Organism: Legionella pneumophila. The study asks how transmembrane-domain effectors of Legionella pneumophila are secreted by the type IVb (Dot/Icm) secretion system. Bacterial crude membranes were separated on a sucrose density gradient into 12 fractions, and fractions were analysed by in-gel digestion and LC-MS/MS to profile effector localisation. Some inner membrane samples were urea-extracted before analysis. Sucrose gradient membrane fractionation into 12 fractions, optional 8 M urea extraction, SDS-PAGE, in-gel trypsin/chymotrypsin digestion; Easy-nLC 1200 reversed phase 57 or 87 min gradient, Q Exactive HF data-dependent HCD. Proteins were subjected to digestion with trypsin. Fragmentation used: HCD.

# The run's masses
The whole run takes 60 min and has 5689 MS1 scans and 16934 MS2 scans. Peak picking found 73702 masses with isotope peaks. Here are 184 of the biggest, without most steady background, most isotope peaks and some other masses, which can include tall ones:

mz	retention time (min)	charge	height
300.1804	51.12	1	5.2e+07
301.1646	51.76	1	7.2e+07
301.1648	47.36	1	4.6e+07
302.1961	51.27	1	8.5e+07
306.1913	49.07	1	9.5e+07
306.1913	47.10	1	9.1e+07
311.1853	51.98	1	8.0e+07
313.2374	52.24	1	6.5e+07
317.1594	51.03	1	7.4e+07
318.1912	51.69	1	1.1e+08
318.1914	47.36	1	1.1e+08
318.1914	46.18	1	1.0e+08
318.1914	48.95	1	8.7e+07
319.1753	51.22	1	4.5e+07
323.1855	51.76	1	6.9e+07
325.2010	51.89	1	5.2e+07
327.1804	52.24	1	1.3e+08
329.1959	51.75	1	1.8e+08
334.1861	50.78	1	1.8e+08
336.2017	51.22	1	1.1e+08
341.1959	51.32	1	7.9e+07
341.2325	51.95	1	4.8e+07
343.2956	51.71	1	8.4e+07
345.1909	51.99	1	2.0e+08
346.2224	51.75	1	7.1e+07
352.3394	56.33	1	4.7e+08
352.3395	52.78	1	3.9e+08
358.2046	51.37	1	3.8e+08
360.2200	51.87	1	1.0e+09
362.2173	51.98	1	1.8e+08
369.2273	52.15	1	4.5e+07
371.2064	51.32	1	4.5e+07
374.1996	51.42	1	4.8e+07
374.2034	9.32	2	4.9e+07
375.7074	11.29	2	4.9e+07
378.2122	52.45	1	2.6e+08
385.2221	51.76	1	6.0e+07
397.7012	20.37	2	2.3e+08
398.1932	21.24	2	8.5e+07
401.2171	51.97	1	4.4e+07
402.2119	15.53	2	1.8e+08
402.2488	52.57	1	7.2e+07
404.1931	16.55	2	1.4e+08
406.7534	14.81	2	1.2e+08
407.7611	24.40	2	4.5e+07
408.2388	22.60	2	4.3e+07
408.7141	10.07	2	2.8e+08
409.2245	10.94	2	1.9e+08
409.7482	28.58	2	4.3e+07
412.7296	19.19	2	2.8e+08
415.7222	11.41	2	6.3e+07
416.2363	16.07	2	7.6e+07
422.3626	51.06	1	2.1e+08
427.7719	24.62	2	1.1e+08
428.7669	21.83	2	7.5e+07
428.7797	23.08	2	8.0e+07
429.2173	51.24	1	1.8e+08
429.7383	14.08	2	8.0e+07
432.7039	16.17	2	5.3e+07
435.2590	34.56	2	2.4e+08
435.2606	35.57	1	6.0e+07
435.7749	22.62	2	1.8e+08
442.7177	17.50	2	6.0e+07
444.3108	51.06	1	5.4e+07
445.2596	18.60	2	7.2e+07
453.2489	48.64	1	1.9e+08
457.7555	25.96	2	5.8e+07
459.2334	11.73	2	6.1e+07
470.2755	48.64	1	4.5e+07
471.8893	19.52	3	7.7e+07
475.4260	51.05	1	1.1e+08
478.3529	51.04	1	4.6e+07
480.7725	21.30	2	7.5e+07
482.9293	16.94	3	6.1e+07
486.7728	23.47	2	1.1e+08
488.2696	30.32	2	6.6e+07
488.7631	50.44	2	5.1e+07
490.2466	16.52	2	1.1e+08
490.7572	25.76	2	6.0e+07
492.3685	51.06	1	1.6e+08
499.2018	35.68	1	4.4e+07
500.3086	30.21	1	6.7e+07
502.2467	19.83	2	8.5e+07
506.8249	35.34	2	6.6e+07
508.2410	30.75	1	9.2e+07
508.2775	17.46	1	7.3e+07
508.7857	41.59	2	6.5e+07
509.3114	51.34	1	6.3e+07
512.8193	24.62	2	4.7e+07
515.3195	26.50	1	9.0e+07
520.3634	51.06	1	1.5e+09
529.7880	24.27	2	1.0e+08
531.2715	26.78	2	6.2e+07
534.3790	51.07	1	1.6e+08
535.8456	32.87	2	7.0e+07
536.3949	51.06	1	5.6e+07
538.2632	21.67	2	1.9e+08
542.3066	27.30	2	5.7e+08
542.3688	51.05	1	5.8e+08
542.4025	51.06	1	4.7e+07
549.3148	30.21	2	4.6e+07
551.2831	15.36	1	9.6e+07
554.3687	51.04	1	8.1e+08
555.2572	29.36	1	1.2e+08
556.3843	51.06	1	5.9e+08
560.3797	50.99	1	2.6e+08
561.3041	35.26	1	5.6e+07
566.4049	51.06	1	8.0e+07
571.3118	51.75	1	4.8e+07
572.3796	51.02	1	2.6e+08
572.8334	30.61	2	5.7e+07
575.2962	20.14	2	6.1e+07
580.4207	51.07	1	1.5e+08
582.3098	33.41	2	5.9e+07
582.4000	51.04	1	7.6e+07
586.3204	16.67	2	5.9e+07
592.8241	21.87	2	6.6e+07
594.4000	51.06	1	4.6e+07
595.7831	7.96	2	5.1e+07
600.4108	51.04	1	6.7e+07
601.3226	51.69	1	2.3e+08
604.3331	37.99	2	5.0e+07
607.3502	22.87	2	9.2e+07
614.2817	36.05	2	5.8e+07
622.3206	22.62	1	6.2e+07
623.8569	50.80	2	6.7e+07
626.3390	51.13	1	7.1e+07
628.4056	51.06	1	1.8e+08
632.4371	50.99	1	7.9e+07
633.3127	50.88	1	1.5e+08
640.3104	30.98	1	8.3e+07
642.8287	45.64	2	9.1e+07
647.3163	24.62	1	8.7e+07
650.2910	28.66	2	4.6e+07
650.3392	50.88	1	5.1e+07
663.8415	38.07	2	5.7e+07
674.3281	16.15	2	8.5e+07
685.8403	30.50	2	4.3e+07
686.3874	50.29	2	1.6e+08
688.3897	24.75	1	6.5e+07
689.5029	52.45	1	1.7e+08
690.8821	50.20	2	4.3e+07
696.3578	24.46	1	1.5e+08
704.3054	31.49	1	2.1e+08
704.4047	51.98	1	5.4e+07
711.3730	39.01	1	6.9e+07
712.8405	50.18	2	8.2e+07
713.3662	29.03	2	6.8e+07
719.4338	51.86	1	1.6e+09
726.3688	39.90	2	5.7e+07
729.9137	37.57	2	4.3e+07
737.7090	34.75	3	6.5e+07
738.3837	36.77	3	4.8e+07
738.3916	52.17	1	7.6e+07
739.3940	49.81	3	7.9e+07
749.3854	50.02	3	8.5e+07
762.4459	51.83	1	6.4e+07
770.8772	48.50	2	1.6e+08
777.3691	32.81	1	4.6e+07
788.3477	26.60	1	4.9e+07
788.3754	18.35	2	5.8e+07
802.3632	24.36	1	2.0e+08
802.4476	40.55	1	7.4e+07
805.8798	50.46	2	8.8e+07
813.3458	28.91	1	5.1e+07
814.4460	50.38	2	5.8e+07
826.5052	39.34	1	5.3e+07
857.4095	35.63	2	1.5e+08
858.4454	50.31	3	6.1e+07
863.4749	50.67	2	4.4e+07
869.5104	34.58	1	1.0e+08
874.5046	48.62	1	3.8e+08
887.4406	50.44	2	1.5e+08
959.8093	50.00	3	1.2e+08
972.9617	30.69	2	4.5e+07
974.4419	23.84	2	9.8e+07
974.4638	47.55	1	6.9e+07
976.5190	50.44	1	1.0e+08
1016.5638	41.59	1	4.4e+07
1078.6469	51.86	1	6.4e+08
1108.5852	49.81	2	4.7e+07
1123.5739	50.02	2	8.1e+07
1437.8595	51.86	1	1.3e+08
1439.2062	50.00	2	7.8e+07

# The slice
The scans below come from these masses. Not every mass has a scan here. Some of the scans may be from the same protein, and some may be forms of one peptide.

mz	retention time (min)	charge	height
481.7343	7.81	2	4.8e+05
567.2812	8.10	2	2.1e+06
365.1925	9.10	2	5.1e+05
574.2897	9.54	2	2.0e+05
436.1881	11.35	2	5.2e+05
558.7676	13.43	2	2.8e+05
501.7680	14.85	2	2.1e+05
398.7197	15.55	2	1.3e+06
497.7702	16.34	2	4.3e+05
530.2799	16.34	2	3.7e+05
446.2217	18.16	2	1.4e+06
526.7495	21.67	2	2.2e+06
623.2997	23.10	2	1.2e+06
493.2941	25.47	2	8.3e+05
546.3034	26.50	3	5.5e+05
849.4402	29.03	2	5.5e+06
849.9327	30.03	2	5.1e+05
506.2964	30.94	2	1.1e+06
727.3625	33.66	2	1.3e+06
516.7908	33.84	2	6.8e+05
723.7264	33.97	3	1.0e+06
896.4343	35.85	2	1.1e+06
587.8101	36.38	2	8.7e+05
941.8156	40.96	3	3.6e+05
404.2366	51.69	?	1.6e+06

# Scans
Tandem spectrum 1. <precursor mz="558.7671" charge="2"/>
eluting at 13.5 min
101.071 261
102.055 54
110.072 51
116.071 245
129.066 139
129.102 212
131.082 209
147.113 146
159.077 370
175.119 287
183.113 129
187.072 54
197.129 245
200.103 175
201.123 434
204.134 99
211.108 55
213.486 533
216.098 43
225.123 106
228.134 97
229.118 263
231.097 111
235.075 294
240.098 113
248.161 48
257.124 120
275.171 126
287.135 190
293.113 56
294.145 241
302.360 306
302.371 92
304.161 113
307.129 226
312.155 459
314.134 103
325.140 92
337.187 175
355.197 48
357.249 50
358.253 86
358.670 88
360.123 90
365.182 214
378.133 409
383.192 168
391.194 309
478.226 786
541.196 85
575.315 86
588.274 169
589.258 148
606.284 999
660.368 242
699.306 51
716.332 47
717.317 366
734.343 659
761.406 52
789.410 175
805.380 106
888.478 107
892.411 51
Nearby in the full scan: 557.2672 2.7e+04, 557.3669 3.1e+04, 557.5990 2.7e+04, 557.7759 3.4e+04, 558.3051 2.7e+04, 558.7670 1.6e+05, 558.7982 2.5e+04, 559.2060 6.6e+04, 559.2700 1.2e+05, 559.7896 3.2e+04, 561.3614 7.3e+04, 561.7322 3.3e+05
Fragment matches:
| m/z | ion |
|---|---|
| 101.071 | Imm-Q |
| 102.055 | Imm-E |
| 131.082 | int(SA-CO) |
| 159.077 | int(SA) |
| 175.119 | y1 |
| 183.113 | int(IS-H2O) |
| 197.129 | a2 |
| 200.103 | int(AQ) |
| 201.123 | int(IS) |
| 216.098 | int(QS) |
| 225.123 | b2 |
| 257.124 | int(QQ) |
| 287.135 | y2-NH3 |
| 294.145 | b3-H2O |
| 304.161 | y2 |
| 312.155 | b3 |
| 355.197 | a4 |
| 358.670 | y6-H2O 2+ |
| 365.182 | b4-H2O |
| 383.192 | b4 |
| 391.194 | y3 |
| 478.226 | y4 |
| 588.274 | y5-H2O |
| 589.258 | y5-NH3 |
| 606.284 | y5 |
| 716.332 | y6-H2O |
| 717.317 | y6-NH3 |
| 734.343 | y6 |
| 805.380 | y7 |
| 892.411 | y8 |
Candidate sequences:
#1 (pyro)-QISAQQSSER (0.99)
Probable second peptide in the scan: EVVESQGIAGK/2 at m/z 558.80, with y1 147.113, y2 204.134, b2 229.118, y3 275.171, y7 660.368, y8 789.410, y9 888.478

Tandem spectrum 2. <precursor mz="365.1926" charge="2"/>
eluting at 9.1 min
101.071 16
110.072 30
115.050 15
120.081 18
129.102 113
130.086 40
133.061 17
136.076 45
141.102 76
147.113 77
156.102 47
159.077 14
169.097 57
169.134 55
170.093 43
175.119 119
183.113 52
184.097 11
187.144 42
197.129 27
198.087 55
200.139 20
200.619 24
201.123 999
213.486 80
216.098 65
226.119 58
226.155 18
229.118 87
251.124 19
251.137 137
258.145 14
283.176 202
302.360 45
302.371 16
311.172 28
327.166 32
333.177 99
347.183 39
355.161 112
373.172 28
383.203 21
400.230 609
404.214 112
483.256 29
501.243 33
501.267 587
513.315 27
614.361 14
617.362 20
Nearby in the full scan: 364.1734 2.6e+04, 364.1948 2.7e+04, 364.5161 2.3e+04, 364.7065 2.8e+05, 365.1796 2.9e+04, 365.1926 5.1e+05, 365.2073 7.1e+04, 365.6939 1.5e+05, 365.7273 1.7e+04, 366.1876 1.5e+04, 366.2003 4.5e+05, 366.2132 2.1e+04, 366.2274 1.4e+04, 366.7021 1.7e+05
Fragment matches:
| m/z | ion |
|---|---|
| 129.102 | y1-H2O |
| 130.086 | y1-NH3 |
| 141.102 | int(PA-CO) |
| 147.113 | y1 |
| 169.097 | int(PA) |
| 201.123 | a2 |
| 226.119 | int(PAG) |
| 229.118 | b2 |
| 251.137 | y5 2+ |
| 258.145 | y2-H2O |
| 333.177 | y3 |
| 355.161 | int(PAGE) |
| 404.214 | y4 |
| 483.256 | y5-H2O |
| 501.267 | y5 |
Candidate sequences:
#1 DIPAGEK (0.99)

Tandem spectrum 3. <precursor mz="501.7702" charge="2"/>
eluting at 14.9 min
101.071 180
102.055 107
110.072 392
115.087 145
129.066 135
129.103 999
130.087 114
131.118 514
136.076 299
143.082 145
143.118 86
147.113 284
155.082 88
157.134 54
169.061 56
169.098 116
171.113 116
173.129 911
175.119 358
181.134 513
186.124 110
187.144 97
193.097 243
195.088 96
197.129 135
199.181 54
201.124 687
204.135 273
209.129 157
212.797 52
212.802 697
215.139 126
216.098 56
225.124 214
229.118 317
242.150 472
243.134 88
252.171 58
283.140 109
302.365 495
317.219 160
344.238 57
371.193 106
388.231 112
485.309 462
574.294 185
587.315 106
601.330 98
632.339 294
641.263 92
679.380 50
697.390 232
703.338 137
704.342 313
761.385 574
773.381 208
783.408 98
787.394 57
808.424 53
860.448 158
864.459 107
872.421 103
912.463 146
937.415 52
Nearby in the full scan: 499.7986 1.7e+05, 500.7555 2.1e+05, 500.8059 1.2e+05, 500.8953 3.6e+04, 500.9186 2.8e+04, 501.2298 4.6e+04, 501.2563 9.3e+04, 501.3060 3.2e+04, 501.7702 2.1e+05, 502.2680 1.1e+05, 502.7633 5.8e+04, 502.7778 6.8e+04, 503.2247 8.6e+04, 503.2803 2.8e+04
Fragment matches:
| m/z | ion |
|---|---|
| 101.071 | Imm-Q |
| 102.055 | Imm-E |
| 129.103 | y1-H2O |
| 130.087 | y1-NH3 |
| 147.113 | y1 |
| 186.124 | y2-H2O |
| 204.135 | y2 |
| 225.124 | b2-NH3 |
| 242.150 | b2 |
| 317.219 | y3 |
| 371.193 | b3 |
| 485.309 | y5 |
| 632.339 | y6 |
| 697.390 | y7-CH4SO |
| 761.385 | y7 |
| 872.421 | y8-NH3 |
Candidate sequences:
#1 LQEM(ox)PALGK (0.99)

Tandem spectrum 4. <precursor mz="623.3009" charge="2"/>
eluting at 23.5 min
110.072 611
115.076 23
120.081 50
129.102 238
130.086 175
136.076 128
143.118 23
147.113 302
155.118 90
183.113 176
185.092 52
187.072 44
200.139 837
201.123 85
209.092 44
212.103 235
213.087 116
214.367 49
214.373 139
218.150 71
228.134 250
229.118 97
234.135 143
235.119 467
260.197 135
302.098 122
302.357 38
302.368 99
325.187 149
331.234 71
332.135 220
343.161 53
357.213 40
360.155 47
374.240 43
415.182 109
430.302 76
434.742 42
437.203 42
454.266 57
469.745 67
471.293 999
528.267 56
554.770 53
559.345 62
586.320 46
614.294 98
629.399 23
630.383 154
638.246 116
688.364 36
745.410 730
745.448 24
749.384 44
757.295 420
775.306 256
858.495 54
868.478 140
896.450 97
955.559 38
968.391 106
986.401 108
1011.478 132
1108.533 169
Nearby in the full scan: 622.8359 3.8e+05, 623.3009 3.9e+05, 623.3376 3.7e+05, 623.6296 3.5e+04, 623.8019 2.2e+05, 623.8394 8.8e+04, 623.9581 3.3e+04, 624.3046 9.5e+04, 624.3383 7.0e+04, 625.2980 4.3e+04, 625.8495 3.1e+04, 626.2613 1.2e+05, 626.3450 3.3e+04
Fragment matches:
| m/z | ion |
|---|---|
| 110.072 | Imm-H |
| 120.081 | Imm-F |
| 129.102 | y1-H2O |
| 130.086 | y1-NH3 |
| 136.076 | Imm-Y |
| 147.113 | y1 |
| 185.092 | int(PD-CO) |
| 200.139 | int(NI-CO) |
| 212.103 | int(PN) |
| 213.087 | int(PD) |
| 228.134 | int(NI) |
| 235.119 | b2 |
| 260.197 | y2 |
| 325.187 | int(PNI) |
| 332.135 | b3-H2O |
| 357.213 | y3-NH3 |
| 360.155 | int(PDF) |
| 374.240 | y3 |
| 454.266 | y4-NH3 |
| 471.293 | y4 |
| 554.770 | y9 2+ |
| 586.320 | y5 |
| 614.294 | prec-H2O 2+ |
| 638.246 | int(PDFYD) |
| 749.384 | y6 |
| 757.295 | b6-H2O |
| 775.306 | b6 |
| 896.450 | y7 |
| 968.391 | b8-H2O |
| 986.401 | b8 |
| 1011.478 | y8 |
| 1108.533 | y9 |
Candidate sequences:
#1 HPDFYDPNIK (0.99)

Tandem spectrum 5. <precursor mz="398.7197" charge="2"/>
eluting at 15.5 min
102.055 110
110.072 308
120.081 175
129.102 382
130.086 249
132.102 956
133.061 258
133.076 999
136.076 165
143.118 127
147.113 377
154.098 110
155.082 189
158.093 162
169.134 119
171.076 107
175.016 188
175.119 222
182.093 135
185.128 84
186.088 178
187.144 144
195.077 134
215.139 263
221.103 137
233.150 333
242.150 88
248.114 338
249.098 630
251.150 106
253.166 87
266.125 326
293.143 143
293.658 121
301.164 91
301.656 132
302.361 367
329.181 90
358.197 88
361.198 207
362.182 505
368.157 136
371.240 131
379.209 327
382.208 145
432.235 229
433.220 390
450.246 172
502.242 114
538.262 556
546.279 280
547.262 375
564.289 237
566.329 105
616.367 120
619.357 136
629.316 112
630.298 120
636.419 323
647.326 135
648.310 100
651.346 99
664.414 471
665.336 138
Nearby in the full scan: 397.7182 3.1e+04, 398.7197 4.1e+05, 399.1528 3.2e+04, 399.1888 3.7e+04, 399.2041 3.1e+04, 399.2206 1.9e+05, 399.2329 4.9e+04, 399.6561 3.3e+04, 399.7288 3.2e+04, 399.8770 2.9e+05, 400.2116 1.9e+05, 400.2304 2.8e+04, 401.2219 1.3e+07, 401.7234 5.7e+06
Fragment matches:
| m/z | ion |
|---|---|
| 110.072 | Imm-H |
| 132.102 | y1 |
| 158.093 | int(AN-CO) |
| 185.128 | int(LA) |
| 186.088 | int(AN) |
| 215.139 | y2-H2O |
| 233.150 | y2 |
| 248.114 | b2-H2O |
| 249.098 | b2-NH3 |
| 251.150 | int(HL) |
| 266.125 | b2 |
| 329.181 | y3-H2O |
| 361.198 | b3-H2O |
| 362.182 | b3-NH3 |
| 379.209 | b3 |
| 432.235 | b4-H2O |
| 433.220 | b4-NH3 |
| 450.246 | b4 |
| 546.279 | b5-H2O |
| 547.262 | b5-NH3 |
| 564.289 | b5 |
| 647.326 | b6-H2O |
| 648.310 | b6-NH3 |
| 651.346 | y6-NH3 |
| 665.336 | b6 |
Candidate sequences:
#1 QHLANTL (0.99)

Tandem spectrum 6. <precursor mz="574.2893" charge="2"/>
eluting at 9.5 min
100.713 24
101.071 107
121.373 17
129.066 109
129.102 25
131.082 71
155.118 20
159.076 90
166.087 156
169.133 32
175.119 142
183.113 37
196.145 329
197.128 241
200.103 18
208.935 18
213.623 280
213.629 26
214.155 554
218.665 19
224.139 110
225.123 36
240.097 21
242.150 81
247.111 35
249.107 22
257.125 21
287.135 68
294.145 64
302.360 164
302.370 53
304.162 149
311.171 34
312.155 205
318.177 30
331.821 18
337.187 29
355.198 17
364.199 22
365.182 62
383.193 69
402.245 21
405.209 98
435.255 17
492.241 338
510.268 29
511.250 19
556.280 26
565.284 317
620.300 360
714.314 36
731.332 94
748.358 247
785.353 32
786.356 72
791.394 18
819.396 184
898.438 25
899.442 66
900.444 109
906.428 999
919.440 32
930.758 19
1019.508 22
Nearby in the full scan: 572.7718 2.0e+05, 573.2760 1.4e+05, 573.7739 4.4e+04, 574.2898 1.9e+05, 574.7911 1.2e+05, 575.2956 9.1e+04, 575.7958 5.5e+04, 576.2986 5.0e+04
Fragment matches:
| m/z | ion |
|---|---|
| 101.071 | a1 |
| 131.082 | int(SA-CO) |
| 159.076 | int(SA) |
| 175.119 | y1 |
| 200.103 | int(AQ) |
| 214.155 | a2 |
| 224.139 | b2-H2O |
| 225.123 | b2-NH3 |
| 242.150 | b2 |
| 257.125 | int(QQ) |
| 287.135 | int(SAQ) |
| 311.171 | b3-H2O |
| 312.155 | b3-NH3 |
| 318.177 | y2 |
| 383.193 | b4-NH3 |
| 405.209 | y3 |
| 492.241 | y4 |
| 511.250 | b5-NH3 |
| 565.284 | prec-H2O 2+ |
| 620.300 | y5 |
| 731.332 | y6-NH3 |
| 748.358 | y6 |
| 819.396 | y7 |
| 906.428 | y8 |
| 1019.508 | y9 |
Candidate sequences:
#1 QISAQQSSE(me)R (0.85)

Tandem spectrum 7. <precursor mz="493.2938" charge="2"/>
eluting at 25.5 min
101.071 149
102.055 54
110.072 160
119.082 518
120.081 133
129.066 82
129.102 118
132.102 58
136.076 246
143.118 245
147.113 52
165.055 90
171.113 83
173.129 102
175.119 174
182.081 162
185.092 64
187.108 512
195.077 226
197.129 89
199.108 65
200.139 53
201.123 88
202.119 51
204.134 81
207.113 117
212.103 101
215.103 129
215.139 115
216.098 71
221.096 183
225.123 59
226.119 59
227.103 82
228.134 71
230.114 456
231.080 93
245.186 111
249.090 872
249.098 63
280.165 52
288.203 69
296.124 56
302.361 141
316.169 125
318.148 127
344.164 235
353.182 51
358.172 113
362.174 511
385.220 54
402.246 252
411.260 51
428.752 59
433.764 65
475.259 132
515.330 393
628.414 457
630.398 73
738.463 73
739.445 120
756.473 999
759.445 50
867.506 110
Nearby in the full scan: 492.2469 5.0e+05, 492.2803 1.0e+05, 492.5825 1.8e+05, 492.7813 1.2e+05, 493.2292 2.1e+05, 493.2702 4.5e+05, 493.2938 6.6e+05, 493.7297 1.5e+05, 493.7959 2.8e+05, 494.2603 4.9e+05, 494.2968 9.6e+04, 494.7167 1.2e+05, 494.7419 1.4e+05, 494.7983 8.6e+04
Fragment matches:
| m/z | ion |
|---|---|
| 101.071 | Imm-Q |
| 175.119 | y1 |
| 202.119 | a2 |
| 212.103 | b2-H2O |
| 230.114 | b2 |
| 288.203 | y2 |
| 358.172 | b3 |
| 385.220 | y3-NH3 |
| 402.246 | y3 |
| 515.330 | y4 |
| 628.414 | y5 |
| 739.445 | y6-NH3 |
| 756.473 | y6 |
| 867.506 | y7-NH3 |
Candidate sequences:
#1 TQQLINLR (0.99)

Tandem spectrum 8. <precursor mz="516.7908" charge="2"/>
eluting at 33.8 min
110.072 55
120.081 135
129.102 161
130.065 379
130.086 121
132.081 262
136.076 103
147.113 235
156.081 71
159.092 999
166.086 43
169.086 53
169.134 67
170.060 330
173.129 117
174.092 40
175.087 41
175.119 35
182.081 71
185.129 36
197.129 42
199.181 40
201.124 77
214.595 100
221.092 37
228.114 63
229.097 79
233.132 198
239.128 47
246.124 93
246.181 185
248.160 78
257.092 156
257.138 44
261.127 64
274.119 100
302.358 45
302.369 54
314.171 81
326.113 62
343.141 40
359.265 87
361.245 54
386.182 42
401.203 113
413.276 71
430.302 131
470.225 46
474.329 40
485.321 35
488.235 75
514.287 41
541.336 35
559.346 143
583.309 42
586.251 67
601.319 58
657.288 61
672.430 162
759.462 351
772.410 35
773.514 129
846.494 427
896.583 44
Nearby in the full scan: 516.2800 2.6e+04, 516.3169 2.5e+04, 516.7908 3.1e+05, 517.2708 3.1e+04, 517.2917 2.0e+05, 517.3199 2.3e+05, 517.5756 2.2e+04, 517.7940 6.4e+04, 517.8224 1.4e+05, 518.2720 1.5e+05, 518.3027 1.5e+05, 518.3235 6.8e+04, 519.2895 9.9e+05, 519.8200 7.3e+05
Fragment matches:
| m/z | ion |
|---|---|
| 129.102 | y1-H2O |
| 130.086 | y1-NH3 |
| 147.113 | y1 |
| 159.092 | Imm-W |
| 173.129 | int(SL-CO) |
| 185.129 | int(AI) |
| 201.124 | int(SL) |
| 246.124 | a2 |
| 246.181 | y2 |
| 274.119 | b2 |
| 314.171 | int(LEA) |
| 343.141 | b3-H2O |
| 359.265 | y3 |
| 401.203 | int(SLEA) |
| 413.276 | y4-NH3 |
| 430.302 | y4 |
| 541.336 | y5-H2O |
| 559.346 | y5 |
| 672.430 | y6 |
| 759.462 | y7 |
| 846.494 | y8 |
Candidate sequences:
#1 WSSLEAIVK (0.99)

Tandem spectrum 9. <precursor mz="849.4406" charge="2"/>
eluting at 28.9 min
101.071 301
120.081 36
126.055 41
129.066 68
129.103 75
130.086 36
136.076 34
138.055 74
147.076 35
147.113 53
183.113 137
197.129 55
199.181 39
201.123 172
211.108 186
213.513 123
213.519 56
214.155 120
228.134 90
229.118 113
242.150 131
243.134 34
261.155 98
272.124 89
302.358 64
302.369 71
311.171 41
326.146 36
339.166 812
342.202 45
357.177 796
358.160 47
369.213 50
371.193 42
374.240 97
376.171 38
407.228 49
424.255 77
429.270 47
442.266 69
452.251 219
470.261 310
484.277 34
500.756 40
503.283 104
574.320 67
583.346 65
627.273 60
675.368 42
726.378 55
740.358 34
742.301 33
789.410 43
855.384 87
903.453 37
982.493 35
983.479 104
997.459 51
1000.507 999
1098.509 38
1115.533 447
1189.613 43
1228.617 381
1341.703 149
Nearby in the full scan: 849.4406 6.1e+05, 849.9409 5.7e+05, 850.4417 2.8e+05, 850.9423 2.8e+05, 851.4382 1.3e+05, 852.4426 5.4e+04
Fragment matches:
| m/z | ion |
|---|---|
| 101.071 | Imm-Q |
| 129.103 | y1-H2O |
| 130.086 | y1-NH3 |
| 147.113 | y1 |
| 201.123 | a2 |
| 211.108 | b2-H2O |
| 214.155 | int(QI-CO) |
| 228.134 | int(VQ) |
| 229.118 | b2 |
| 242.150 | int(QI) |
| 243.134 | int(EL) |
| 261.155 | y2 |
| 326.146 | int(PNN) |
| 339.166 | b3-H2O |
| 342.202 | int(ILD) |
| 357.177 | b3 |
| 374.240 | y3 |
| 442.266 | a4 |
| 452.251 | b4-H2O |
| 470.261 | b4 |
| 500.756 | y9 2+ |
| 503.283 | y4 |
| 574.320 | y5 |
| 583.346 | b5 |
| 627.273 | int(PNNTAE) |
| 675.368 | y6 |
| 726.378 | y13-H2O 2+ |
| 789.410 | y7 |
| 903.453 | y8 |
| 982.493 | y9-H2O |
| 983.479 | y9-NH3 |
| 1000.507 | y9 |
| 1098.509 | y10-NH3 |
| 1115.533 | y10 |
| 1228.617 | y11 |
| 1341.703 | y12 |
Candidate sequences:
#1 EVQILDPNNTAELNK (0.99)

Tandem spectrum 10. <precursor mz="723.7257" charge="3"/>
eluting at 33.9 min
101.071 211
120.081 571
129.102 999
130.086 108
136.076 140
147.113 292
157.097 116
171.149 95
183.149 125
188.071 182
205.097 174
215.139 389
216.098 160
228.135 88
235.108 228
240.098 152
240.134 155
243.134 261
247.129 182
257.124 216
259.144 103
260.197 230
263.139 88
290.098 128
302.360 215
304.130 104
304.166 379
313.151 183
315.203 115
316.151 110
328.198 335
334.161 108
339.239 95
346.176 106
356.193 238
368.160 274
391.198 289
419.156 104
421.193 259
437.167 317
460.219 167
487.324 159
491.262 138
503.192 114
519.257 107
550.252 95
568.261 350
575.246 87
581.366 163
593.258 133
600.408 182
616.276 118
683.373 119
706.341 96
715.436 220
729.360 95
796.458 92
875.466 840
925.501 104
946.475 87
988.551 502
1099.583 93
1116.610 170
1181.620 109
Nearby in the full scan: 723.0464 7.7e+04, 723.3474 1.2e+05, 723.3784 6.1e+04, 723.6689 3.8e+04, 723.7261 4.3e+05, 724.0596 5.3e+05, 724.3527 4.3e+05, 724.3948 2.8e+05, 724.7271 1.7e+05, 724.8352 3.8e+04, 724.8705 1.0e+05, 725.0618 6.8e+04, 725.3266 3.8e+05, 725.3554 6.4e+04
Fragment matches:
| m/z | ion |
|---|---|
| 101.071 | Imm-Q |
| 129.102 | y1-H2O |
| 130.086 | y1-NH3 |
| 147.113 | y1 |
| 215.139 | a2 |
| 243.134 | b2 |
| 260.197 | y2 |
| 339.239 | int(KPI) |
| 487.324 | y4 |
| 503.192 | int(C(cam)DLN) |
| 581.366 | b5 |
| 600.408 | y5 |
| 715.436 | y6 |
| 796.458 | b7 |
| 875.466 | y7 |
| 925.501 | b8 |
| 946.475 | b16-H2O 2+ |
| 988.551 | y8 |
| 1099.583 | y9-NH3 |
| 1116.610 | y9 |
| 1181.620 | b10 |
Candidate sequences:
#1 IEKPISQEQQIC(cam)DLNILK (0.99)

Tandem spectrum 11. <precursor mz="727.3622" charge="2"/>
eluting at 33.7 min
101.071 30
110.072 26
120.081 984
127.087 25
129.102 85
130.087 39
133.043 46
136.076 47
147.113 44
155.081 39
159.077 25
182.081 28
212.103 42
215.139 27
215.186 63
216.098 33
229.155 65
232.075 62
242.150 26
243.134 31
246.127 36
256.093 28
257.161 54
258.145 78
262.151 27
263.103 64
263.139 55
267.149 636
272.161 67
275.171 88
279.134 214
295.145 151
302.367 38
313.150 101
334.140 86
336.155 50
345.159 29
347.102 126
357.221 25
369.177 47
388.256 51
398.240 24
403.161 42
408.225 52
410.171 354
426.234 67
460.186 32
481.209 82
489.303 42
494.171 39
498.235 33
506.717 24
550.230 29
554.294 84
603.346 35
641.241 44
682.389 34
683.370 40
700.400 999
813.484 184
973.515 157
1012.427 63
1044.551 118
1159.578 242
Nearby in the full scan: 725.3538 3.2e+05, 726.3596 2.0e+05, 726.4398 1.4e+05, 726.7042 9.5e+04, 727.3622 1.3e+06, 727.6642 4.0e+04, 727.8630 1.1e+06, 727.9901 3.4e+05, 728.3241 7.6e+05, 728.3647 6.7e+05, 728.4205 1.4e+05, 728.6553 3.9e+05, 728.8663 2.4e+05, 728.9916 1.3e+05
Fragment matches:
| m/z | ion |
|---|---|
| 101.071 | Imm-Q |
| 120.081 | Imm-F |
| 129.102 | y1-H2O |
| 130.087 | y1-NH3 |
| 133.043 | Imm-C(cam) |
| 147.113 | y1 |
| 212.103 | int(PN) |
| 215.139 | int(TI) |
| 216.098 | int(NT) |
| 232.075 | int(AC(cam)) |
| 242.150 | int(IQ) |
| 257.161 | y2-H2O |
| 258.145 | y2-NH3 |
| 263.103 | int(FD) |
| 267.149 | a2 |
| 275.171 | y2 |
| 295.145 | b2 |
| 313.150 | int(PNT) |
| 334.140 | int(FDA) |
| 345.159 | int(AC(cam)I) |
| 347.102 | int(DAC(cam)) |
| 388.256 | y3 |
| 398.240 | y7-H2O 2+ |
| 410.171 | b3 |
| 426.234 | int(IPNT) |
| 460.186 | int(DAC(cam)I) |
| 481.209 | b4 |
| 489.303 | y4 |
| 494.171 | int(FDAC(cam)) |
| 554.294 | int(PNTIQ) |
| 603.346 | y5 |
| 641.241 | b5 |
| 682.389 | y6-H2O |
| 683.370 | y6-NH3 |
| 700.400 | y6 |
| 813.484 | y7 |
| 973.515 | y8 |
| 1044.551 | y9 |
| 1159.578 | y10 |
Candidate sequences:
#1 FFDAC(cam)IPNTIQK (0.99)

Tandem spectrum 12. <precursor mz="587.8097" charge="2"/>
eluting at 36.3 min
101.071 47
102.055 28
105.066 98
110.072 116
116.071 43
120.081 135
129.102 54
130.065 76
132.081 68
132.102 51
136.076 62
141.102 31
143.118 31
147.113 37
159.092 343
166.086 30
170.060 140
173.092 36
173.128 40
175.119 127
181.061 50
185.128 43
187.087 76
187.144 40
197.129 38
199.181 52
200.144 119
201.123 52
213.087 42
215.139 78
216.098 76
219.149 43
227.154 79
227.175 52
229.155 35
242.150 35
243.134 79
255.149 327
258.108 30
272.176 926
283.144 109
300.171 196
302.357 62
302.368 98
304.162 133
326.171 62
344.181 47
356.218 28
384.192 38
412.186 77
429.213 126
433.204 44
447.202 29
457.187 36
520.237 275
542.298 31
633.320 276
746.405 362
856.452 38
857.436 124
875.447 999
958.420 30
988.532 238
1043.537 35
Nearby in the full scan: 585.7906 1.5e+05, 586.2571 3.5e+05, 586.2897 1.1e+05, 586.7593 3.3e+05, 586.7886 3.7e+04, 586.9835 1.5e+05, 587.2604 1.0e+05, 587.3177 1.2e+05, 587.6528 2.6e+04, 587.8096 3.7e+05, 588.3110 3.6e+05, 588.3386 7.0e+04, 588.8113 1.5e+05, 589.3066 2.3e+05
Fragment matches:
| m/z | ion |
|---|---|
| 102.055 | Imm-E |
| 159.092 | Imm-W |
| 173.128 | int(IS-CO) |
| 175.119 | y1 |
| 199.181 | int(LI-CO) |
| 201.123 | int(IS) |
| 215.139 | int(IE-CO) |
| 227.175 | int(LI) |
| 243.134 | int(IE) |
| 272.176 | a2 |
| 300.171 | b2 |
| 304.162 | y2 |
| 356.218 | int(IEL) |
| 429.213 | b3 |
| 433.204 | y3 |
| 520.237 | y4 |
| 542.298 | b4 |
| 633.320 | y5 |
| 746.405 | y6 |
| 857.436 | y7-H2O |
| 875.447 | y7 |
| 988.532 | y8 |
Candidate sequences:
#1 WIELISEER (0.99)

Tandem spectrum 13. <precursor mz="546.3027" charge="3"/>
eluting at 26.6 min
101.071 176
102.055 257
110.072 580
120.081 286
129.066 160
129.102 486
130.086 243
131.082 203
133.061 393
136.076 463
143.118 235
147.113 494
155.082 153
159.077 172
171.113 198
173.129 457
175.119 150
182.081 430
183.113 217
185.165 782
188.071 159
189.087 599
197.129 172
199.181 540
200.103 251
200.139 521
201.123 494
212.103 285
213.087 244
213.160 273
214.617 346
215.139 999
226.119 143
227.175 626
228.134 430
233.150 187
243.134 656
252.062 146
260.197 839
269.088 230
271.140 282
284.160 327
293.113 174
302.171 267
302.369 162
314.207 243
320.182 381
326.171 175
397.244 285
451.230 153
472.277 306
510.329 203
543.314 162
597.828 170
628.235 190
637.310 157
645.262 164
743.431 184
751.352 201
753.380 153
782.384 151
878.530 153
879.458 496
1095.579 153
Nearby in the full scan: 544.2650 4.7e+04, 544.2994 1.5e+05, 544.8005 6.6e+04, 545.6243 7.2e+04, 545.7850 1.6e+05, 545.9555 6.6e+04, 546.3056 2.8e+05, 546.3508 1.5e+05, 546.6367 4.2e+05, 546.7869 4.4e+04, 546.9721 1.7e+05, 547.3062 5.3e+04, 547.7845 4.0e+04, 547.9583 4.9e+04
Fragment matches:
| m/z | ion |
|---|---|
| 102.055 | Imm-E |
| 110.072 | Imm-H |
| 129.102 | y1-H2O |
| 130.086 | y1-NH3 |
| 147.113 | y1 |
| 215.139 | a2 |
| 243.134 | b2 |
| 260.197 | y2 |
| 326.171 | b3-H2O |
| 472.277 | y4 |
| 543.314 | y5 |
| 597.828 | y11 2+ |
| 743.431 | y7 |
| 1095.579 | y10 |
Candidate sequences:
#1 IETVVTNHSLAPDLK (0.99)

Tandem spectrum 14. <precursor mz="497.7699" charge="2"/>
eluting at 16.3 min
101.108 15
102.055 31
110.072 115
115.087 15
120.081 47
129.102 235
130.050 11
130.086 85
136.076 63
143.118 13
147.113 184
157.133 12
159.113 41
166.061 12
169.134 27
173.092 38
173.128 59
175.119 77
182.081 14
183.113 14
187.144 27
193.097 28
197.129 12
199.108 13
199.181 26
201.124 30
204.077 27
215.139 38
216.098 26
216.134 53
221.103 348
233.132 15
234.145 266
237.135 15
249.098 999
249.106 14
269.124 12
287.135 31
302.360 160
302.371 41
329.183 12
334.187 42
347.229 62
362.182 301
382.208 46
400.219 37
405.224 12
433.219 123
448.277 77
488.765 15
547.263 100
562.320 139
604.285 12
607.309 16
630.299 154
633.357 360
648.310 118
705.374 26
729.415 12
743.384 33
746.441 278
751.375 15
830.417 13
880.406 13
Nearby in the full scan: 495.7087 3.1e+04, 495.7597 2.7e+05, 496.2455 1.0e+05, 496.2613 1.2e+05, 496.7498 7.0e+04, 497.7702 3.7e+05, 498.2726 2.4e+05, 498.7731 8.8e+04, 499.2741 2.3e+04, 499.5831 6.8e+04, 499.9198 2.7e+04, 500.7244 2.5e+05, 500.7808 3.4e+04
Fragment matches:
| m/z | ion |
|---|---|
| 101.108 | Imm-K |
| 110.072 | Imm-H |
| 129.102 | y1-H2O |
| 130.086 | y1-NH3 |
| 147.113 | y1 |
| 173.128 | int(LS-CO) |
| 183.113 | int(LS-H2O) |
| 187.144 | int(TL-CO) |
| 197.129 | int(TL-H2O) |
| 201.124 | int(LS) |
| 215.139 | int(TL) |
| 216.098 | int(NT) |
| 216.134 | y2-H2O |
| 221.103 | a2 |
| 234.145 | y2 |
| 249.098 | b2 |
| 269.124 | int(ANT-H2O) |
| 287.135 | int(ANT) |
| 329.183 | int(NTL) |
| 334.187 | a3 |
| 347.229 | y3 |
| 362.182 | b3 |
| 400.219 | int(LANT) |
| 405.224 | a4 |
| 433.219 | b4 |
| 448.277 | y4 |
| 488.765 | prec-H2O 2+ |
| 547.263 | b5 |
| 562.320 | y5 |
| 630.299 | b6-H2O |
| 633.357 | y6 |
| 648.310 | b6 |
| 729.415 | y7-NH3 |
| 743.384 | b7-H2O |
| 746.441 | y7 |
| 830.417 | b8-H2O |
Candidate sequences:
#1 (pyro)-QHLANTLSK (0.99)

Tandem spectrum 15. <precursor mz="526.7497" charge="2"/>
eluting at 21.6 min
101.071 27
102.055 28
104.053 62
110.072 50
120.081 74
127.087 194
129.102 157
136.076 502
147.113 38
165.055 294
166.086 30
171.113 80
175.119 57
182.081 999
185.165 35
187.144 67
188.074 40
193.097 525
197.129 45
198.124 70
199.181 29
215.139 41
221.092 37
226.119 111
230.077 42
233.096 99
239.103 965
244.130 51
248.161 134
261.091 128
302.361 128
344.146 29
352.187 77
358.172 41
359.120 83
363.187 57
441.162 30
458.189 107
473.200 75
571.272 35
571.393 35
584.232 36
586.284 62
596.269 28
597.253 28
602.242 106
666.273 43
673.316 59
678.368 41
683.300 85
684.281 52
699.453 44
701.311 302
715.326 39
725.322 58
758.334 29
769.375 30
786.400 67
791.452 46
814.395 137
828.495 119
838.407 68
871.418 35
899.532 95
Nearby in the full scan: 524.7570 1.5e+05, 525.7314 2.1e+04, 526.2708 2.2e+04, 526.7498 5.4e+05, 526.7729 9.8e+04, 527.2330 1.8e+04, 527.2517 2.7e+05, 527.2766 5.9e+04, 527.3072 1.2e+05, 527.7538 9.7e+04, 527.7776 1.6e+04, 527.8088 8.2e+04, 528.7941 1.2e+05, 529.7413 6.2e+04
Fragment matches:
| m/z | ion |
|---|---|
| 102.055 | Imm-E |
| 136.076 | Imm-Y |
| 171.113 | int(IG) |
| 182.081 | y1 |
| 221.092 | y2-H2O |
| 226.119 | b2-H2O |
| 230.077 | int(ND) |
| 239.103 | y2 |
| 244.130 | b2 |
| 344.146 | int(DEV) |
| 352.187 | y3 |
| 358.172 | b3 |
| 359.120 | int(NDE) |
| 458.189 | int(NDEV) |
| 473.200 | b4 |
| 584.232 | b5-H2O |
| 602.242 | b5 |
| 673.316 | a6 |
| 683.300 | b6-H2O |
| 684.281 | b6-NH3 |
| 701.311 | b6 |
| 786.400 | a7 |
| 814.395 | b7 |
| 871.418 | b8 |
Candidate sequences:
#1 DKNDEVIGY (0.99)

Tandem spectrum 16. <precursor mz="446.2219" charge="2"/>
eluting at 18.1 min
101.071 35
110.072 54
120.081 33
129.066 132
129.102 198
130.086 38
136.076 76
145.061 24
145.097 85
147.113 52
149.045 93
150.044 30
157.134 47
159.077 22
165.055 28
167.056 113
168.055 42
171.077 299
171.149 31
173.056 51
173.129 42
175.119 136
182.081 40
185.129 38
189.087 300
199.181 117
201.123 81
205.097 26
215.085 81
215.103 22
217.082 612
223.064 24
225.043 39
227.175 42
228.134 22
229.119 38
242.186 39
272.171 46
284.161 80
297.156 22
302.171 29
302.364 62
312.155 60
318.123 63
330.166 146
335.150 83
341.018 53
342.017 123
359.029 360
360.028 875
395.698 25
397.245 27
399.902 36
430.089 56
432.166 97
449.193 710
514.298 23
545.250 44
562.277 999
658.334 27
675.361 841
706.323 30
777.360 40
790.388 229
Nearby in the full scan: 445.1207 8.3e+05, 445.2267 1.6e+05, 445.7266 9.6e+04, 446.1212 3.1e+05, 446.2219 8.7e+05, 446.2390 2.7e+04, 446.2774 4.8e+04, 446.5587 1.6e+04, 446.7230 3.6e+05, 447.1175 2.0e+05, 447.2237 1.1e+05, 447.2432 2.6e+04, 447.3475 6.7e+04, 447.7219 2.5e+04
Fragment matches:
| m/z | ion |
|---|---|
| 175.119 | y1 |
| 189.087 | a2 |
| 199.181 | int(LL-CO) |
| 201.123 | int(DL-CO) |
| 217.082 | b2 |
| 227.175 | int(LL) |
| 228.134 | int(LN) |
| 229.119 | int(DL) |
| 302.171 | a3 |
| 312.155 | b3-H2O |
| 318.123 | y2-NH3 |
| 330.166 | b3 |
| 335.150 | y2 |
| 395.698 | y6 2+ |
| 432.166 | y3-NH3 |
| 449.193 | y3 |
| 545.250 | y4-NH3 |
| 562.277 | y4 |
| 658.334 | y5-NH3 |
| 675.361 | y5 |
| 790.388 | y6 |
Candidate sequences:
#1 TDLLNC(cam)R (0.99)

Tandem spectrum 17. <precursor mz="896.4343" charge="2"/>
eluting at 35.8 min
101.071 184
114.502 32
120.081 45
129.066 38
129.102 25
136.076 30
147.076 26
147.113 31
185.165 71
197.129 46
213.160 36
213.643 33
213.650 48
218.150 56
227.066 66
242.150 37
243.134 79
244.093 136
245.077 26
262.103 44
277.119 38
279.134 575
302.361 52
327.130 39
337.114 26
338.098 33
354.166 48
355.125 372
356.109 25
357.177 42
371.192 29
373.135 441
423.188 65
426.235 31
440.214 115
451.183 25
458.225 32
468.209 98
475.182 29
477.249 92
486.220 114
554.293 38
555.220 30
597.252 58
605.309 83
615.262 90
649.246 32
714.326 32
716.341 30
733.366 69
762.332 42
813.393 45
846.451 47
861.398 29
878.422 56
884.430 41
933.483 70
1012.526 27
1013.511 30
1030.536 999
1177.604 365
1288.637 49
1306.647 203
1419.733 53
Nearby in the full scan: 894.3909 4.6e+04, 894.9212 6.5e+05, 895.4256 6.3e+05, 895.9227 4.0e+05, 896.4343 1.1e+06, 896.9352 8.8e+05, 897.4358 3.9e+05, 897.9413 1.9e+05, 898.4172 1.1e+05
Fragment matches:
| m/z | ion |
|---|---|
| 101.071 | Imm-Q |
| 120.081 | Imm-F |
| 129.102 | y1-H2O |
| 147.113 | y1 |
| 218.150 | y2 |
| 227.066 | b2-H2O |
| 242.150 | int(QI) |
| 243.134 | int(IE) |
| 244.093 | int(DQ) |
| 245.077 | b2 |
| 277.119 | int(EF) |
| 355.125 | b3-H2O |
| 356.109 | b3-NH3 |
| 357.177 | int(DQI) |
| 371.192 | int(QIE) |
| 373.135 | b3 |
| 426.235 | int(PSLQ) |
| 458.225 | a4 |
| 468.209 | b4-H2O |
| 477.249 | y4 |
| 486.220 | b4 |
| 554.293 | int(PSLQQ) |
| 597.252 | b5-H2O |
| 605.309 | y5 |
| 615.262 | b5 |
| 714.326 | int(PSLQQC(cam)) |
| 716.341 | y6-NH3 |
| 733.366 | y6 |
| 762.332 | b6 |
| 846.451 | y7 |
| 933.483 | y8 |
| 1012.526 | y9-H2O |
| 1013.511 | y9-NH3 |
| 1030.536 | y9 |
| 1177.604 | y10 |
| 1288.637 | y11-H2O |
| 1306.647 | y11 |
| 1419.733 | y12 |
Candidate sequences:
#1 EDQIEFPSLQQC(cam)VAK (0.99)

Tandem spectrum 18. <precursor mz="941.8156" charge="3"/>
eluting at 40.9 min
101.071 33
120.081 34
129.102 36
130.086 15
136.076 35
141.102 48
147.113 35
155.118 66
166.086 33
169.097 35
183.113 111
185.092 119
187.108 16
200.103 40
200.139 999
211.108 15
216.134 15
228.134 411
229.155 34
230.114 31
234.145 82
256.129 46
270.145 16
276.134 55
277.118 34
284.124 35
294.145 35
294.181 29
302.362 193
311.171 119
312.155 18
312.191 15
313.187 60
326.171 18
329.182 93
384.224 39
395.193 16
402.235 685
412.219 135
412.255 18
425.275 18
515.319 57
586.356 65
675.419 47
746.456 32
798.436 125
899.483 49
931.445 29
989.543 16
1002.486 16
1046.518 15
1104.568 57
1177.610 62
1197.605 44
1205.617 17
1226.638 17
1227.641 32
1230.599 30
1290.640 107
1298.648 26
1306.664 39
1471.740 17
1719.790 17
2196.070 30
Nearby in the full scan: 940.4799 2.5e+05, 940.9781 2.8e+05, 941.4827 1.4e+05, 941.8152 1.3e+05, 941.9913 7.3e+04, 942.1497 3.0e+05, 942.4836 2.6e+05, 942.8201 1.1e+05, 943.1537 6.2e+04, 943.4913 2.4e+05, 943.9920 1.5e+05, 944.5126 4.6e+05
Fragment matches:
| m/z | ion |
|---|---|
| 101.071 | Imm-Q |
| 120.081 | Imm-F |
| 129.102 | y1-H2O |
| 130.086 | y1-NH3 |
| 141.102 | int(PA-CO) |
| 147.113 | y1 |
| 169.097 | int(PA) |
| 200.103 | int(AQ) |
| 200.139 | a2 |
| 211.108 | b2-NH3 |
| 216.134 | y2-H2O |
| 228.134 | b2 |
| 234.145 | y2 |
| 256.129 | int(PAS) |
| 284.124 | int(PDA) |
| 294.181 | int(PTL-H2O) |
| 311.171 | b3-H2O |
| 312.155 | b3-NH3 |
| 312.191 | int(PTL) |
| 329.182 | b3 |
| 384.224 | y4-H2O |
| 402.235 | y4 |
| 412.219 | b4-H2O |
| 425.275 | int(PTLI) |
| 515.319 | y5 |
| 586.356 | y6 |
| 675.419 | int(PTLIIH) |
| 798.436 | y8 |
| 899.483 | y9 |
| 1046.518 | y10 |
| 1197.605 | y22 2+ |
| 1226.638 | y12-CH4SO |
| 1290.640 | y12 |
| 1298.648 | y24 2+ |
| 1719.790 | y16 |
Candidate sequences:
#1 NITTPTLIIHAQDDPFM(ox)TPDAIPASK (0.99)

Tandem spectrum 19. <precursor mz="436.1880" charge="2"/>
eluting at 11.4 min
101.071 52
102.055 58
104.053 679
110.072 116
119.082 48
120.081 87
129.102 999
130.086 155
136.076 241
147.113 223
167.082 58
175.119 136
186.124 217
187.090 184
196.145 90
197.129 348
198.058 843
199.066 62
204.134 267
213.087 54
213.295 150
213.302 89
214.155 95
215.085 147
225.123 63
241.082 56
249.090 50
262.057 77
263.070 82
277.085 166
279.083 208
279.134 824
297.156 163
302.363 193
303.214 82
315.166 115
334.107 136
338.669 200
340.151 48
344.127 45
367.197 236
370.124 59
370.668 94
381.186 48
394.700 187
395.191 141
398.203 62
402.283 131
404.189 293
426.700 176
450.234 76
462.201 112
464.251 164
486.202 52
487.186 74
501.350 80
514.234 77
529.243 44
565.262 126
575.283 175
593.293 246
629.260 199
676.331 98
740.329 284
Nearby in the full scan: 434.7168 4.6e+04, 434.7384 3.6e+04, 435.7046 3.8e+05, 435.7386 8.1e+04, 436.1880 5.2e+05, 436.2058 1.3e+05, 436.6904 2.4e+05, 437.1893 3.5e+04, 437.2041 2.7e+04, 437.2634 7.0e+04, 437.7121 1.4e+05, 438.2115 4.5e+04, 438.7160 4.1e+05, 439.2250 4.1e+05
Fragment matches:
| m/z | ion |
|---|---|
| 102.055 | Imm-E |
| 104.053 | Imm-M |
| 136.076 | Imm-Y |
| 215.085 | b2-CH4SO |
| 279.083 | b2 |
| 279.134 | y2 |
| 297.156 | int(EGK-H2O) |
| 315.166 | int(EGK) |
| 334.107 | int(M(ox)EG) |
| 338.669 | y6-CH4SO 2+ |
| 344.127 | b3-CH4SO |
| 370.668 | y6 2+ |
| 404.189 | prec-CH4SO 2+ |
| 462.201 | int(M(ox)EGK) |
| 464.251 | y4 |
| 529.243 | b5-CH4SO |
| 575.283 | y5-H2O |
| 593.293 | y5 |
| 676.331 | y6-CH4SO |
| 740.329 | y6 |
Candidate sequences:
#1 MM(ox)EGKPY (0.95)

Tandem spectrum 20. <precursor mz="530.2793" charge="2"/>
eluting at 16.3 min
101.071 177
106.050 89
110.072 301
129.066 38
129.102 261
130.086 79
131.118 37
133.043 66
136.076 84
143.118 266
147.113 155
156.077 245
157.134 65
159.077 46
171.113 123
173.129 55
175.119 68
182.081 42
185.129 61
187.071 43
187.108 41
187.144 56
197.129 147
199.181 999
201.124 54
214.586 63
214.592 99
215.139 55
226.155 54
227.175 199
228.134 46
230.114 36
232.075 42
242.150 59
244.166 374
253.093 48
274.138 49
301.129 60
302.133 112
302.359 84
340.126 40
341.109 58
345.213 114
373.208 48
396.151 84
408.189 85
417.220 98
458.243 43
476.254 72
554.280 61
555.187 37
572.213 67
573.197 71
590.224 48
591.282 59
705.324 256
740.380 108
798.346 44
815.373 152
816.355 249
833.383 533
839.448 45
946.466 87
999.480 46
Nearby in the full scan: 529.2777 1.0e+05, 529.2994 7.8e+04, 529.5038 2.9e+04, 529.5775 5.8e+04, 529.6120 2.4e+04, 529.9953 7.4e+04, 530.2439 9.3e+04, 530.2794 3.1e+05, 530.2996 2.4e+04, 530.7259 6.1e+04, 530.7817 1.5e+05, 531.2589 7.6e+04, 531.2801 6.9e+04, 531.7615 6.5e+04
Fragment matches:
| m/z | ion |
|---|---|
| 101.071 | Imm-Q |
| 129.102 | y1-H2O |
| 130.086 | y1-NH3 |
| 147.113 | y1 |
| 199.181 | a2 |
| 226.155 | y2-H2O |
| 227.175 | b2 |
| 242.150 | int(IQ) |
| 244.166 | y2 |
| 345.213 | y3 |
| 408.189 | y7-H2O 2+ |
| 458.243 | y4-H2O |
| 476.254 | y4 |
| 591.282 | y5 |
| 705.324 | y6 |
| 815.373 | y7-H2O |
| 816.355 | y7-NH3 |
| 833.383 | y7 |
| 946.466 | y8 |
Candidate sequences:
#1 LIQNDMTPK (0.99)

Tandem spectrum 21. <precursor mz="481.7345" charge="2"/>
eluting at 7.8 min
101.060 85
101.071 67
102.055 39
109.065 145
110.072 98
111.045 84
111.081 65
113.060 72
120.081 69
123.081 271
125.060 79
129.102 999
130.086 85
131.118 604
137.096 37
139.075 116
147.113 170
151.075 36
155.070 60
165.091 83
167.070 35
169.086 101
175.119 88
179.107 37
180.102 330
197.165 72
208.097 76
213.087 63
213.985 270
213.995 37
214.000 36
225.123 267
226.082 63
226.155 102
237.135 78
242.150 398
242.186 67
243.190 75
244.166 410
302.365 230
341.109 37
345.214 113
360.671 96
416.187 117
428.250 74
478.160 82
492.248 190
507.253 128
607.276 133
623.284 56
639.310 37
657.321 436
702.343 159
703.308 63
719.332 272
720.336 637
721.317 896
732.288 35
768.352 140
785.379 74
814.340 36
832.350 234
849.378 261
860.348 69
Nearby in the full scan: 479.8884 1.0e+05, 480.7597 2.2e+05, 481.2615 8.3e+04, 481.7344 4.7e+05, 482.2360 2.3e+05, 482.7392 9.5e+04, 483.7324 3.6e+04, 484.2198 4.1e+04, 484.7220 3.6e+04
Relative to scan 20, the neutral mass is about 97.09 Da lighter. The peaks in common include that scan's y1, y2 and y3. Shifted by that mass: that scan's y8 to 849.378 (y7 here).
Fragment matches:
| m/z | ion |
|---|---|
| 101.071 | Imm-Q |
| 129.102 | y1-H2O |
| 130.086 | y1-NH3 |
| 147.113 | y1 |
| 225.123 | b2-NH3 |
| 226.155 | y2-H2O |
| 242.150 | b2 |
| 244.166 | y2 |
| 345.214 | y3 |
| 416.187 | y7-H2O 2+ |
| 428.250 | y4-CH4SO |
| 478.160 | int(NDM(ox)T) |
| 492.248 | y4 |
| 607.276 | y5 |
| 657.321 | y6-CH4SO |
| 703.308 | y6-H2O |
| 721.317 | y6 |
| 785.379 | y7-CH4SO |
| 832.350 | y7-NH3 |
| 849.378 | y7 |
Candidate sequences:
#1 IQNDM(ox)TPK (0.99)

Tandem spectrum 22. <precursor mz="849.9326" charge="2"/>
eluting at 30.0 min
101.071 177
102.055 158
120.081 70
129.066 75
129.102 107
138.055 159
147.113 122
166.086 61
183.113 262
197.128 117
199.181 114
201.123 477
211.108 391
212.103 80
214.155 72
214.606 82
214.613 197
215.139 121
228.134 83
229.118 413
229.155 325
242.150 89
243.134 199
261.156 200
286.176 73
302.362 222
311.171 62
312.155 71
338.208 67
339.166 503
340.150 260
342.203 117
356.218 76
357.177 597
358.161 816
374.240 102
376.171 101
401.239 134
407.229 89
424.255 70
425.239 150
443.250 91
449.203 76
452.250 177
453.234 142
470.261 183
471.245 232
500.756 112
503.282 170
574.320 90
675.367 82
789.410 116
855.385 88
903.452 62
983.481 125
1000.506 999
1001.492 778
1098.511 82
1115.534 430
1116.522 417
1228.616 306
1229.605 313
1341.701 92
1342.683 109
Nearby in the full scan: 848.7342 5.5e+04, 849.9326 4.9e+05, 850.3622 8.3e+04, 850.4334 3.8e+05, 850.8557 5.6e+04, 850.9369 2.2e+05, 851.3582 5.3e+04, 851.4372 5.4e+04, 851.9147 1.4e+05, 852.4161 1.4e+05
Fragment matches:
| m/z | ion |
|---|---|
| 102.055 | a1 |
| 129.102 | y1-H2O |
| 147.113 | y1 |
| 201.123 | a2 |
| 211.108 | b2-H2O |
| 212.103 | int(PN) |
| 215.139 | int(Q(deam)I-CO) |
| 228.134 | int(LN) |
| 229.118 | b2 |
| 243.134 | int(Q(deam)I) |
| 261.156 | y2 |
| 339.166 | int(ELN-H2O) |
| 340.150 | b3-H2O |
| 342.203 | int(VQ(deam)I) |
| 356.218 | int(Q(deam)IL) |
| 357.177 | int(ELN) |
| 358.161 | b3 |
| 374.240 | y3 |
| 443.250 | a4 |
| 453.234 | b4-H2O |
| 471.245 | b4 |
| 500.756 | y9 2+ |
| 503.282 | y4 |
| 574.320 | y5 |
| 675.367 | y6 |
| 789.410 | y7 |
| 903.452 | y8 |
| 983.481 | y9-NH3 |
| 1000.506 | y9 |
| 1098.511 | y10-NH3 |
| 1115.534 | y10 |
| 1228.616 | y11 |
| 1341.701 | y12 |
Candidate sequences:
#1 EVQ(deam)ILDPNNTAELNK (0.30)
#2 EVQILDPNNTAELNK at M+1 (0.10)
#3 EVQILDPN(deam)NTAELNK (0.05)

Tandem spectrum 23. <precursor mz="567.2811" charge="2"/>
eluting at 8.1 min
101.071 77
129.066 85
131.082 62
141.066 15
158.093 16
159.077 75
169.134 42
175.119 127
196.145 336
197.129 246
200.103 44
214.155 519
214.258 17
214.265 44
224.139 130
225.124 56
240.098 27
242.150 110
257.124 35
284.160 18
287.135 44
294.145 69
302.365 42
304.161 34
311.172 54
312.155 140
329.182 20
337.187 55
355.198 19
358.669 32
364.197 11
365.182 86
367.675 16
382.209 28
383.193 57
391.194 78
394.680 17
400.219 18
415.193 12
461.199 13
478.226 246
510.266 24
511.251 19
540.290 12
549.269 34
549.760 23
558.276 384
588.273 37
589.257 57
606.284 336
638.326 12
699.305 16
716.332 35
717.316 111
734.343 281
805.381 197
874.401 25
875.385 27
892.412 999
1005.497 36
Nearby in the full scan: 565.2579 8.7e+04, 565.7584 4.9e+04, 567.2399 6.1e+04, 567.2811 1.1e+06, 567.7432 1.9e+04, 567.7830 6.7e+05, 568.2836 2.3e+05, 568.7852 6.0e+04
Compared with scan 6, this peptide measures about 14.02 Da lighter. The peaks in common include scan 6's b2 and y1. Moved by the same mass: that scan's y2 to 304.161, y3 to 391.194, y4 to 478.226, y5 to 606.284, y6 to 734.343.
Fragment matches:
| m/z | ion |
|---|---|
| 101.071 | a1 |
| 131.082 | int(SA-CO) |
| 141.066 | int(SA-H2O) |
| 158.093 | y1-NH3 |
| 159.077 | int(SA) |
| 175.119 | y1 |
| 200.103 | int(AQ) |
| 214.155 | a2 |
| 224.139 | b2-H2O |
| 225.124 | b2-NH3 |
| 242.150 | b2 |
| 257.124 | int(QQ) |
| 287.135 | y2-NH3 |
| 304.161 | y2 |
| 311.172 | b3-H2O |
| 312.155 | b3-NH3 |
| 329.182 | b3 |
| 358.669 | y6-H2O 2+ |
| 367.675 | y6 2+ |
| 382.209 | b4-H2O |
| 383.193 | b4-NH3 |
| 391.194 | y3 |
| 394.680 | y7-NH3 2+ |
| 400.219 | b4 |
| 415.193 | int(SAQQ) |
| 461.199 | y4-NH3 |
| 478.226 | y4 |
| 510.266 | b5-H2O |
| 511.251 | b5-NH3 |
| 558.276 | prec-H2O 2+ |
| 588.273 | y5-H2O |
| 589.257 | y5-NH3 |
| 606.284 | y5 |
| 638.326 | b6-H2O |
| 716.332 | y6-H2O |
| 717.316 | y6-NH3 |
| 734.343 | y6 |
| 805.381 | y7 |
| 874.401 | y8-H2O |
| 875.385 | y8-NH3 |
| 892.412 | y8 |
| 1005.497 | y9 |
Candidate sequences:
#1 QISAQQSSER (0.99)

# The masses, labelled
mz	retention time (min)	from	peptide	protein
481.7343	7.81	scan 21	IQNDM(ox)TPK	Lpg2912 family Dot/Icm T4SS effector (A0AAN5PHT4)
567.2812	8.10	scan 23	QISAQQSSER	Lpg2912 family Dot/Icm T4SS effector (A0AAN5PHT4)
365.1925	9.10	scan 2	DIPAGEK	Lpg2912 family Dot/Icm T4SS effector (A0AAN5PHT4)
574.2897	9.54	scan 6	QISAQQSSE(me)R	Lpg2912 family Dot/Icm T4SS effector (A0AAN5PHT4)
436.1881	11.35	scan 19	MM(ox)EGKPY	Lpg2912 family Dot/Icm T4SS effector (A0AAN5PHT4)
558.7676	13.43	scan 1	(pyro)-QISAQQSSER	Lpg2912 family Dot/Icm T4SS effector (A0AAN5PHT4)
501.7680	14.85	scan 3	LQEM(ox)PALGK	Interaptin (A0AAN5Q4I3)
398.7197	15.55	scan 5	QHLANTL	Lpg2912 family Dot/Icm T4SS effector (A0AAN5PHT4)
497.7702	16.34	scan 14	(pyro)-QHLANTLSK	Lpg2912 family Dot/Icm T4SS effector (A0AAN5PHT4)
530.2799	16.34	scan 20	LIQNDMTPK	Lpg2912 family Dot/Icm T4SS effector (A0AAN5PHT4)
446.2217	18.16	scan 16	TDLLNC(cam)R	Lpg2912 family Dot/Icm T4SS effector (A0AAN5PHT4)
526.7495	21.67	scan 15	DKNDEVIGY	Lpg2912 family Dot/Icm T4SS effector (A0AAN5PHT4)
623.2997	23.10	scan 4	HPDFYDPNIK	Lpg2912 family Dot/Icm T4SS effector (A0AAN5PHT4)
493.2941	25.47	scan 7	TQQLINLR	Lpg2912 family Dot/Icm T4SS effector (A0AAN5PHT4)
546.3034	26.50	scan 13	IETVVTNHSLAPDLK	Interaptin (A0AAN5Q4I3)
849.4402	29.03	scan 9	EVQILDPNNTAELNK	Lpg2912 family Dot/Icm T4SS effector (A0AAN5PHT4)
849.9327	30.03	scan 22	EVQ(deam)ILDPNNTAELNK (only a guess)	Lpg2912 family Dot/Icm T4SS effector (A0AAN5PHT4), if the peptide is right
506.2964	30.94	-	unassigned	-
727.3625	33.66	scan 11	FFDAC(cam)IPNTIQK	Lpg2912 family Dot/Icm T4SS effector (A0AAN5PHT4)
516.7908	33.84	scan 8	WSSLEAIVK	Lpg2912 family Dot/Icm T4SS effector (A0AAN5PHT4)
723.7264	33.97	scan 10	IEKPISQEQQIC(cam)DLNILK	Lpg2912 family Dot/Icm T4SS effector (A0AAN5PHT4)
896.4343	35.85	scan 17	EDQIEFPSLQQC(cam)VAK	Lpg2912 family Dot/Icm T4SS effector (A0AAN5PHT4)
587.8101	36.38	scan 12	WIELISEER	Lpg2912 family Dot/Icm T4SS effector (A0AAN5PHT4)
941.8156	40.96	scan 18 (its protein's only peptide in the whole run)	NITTPTLIIHAQDDPFM(ox)TPDAIPASK	Hydrolase (A0AAN5SZQ1) (rests on one peptide)
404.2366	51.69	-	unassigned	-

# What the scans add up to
- Scans 1, 2, 4, 5, 6, 7, 8, 9, 10, 11, 12, 14, 15, 16, 17, 19, 20, 21 and 23: 17 peptides of Lpg2912 family Dot/Icm T4SS effector (JBJ86_03715, A0AAN5PHT4). These scans cover residues 13-21, 62-69, 86-92, 117-123, 127-141, 185-193, 201-207, 221-230, 237-245, 368-385, 401-412, 419-433, 464-472 and 474-492 of its 495 residues. Scan 22 may belong here too.
- Scans 3 and 13: 2 peptides of Interaptin (JBK99_15685, A0AAN5Q4I3). These scans cover residues 254-268 and 429-437 of its 1151 residues.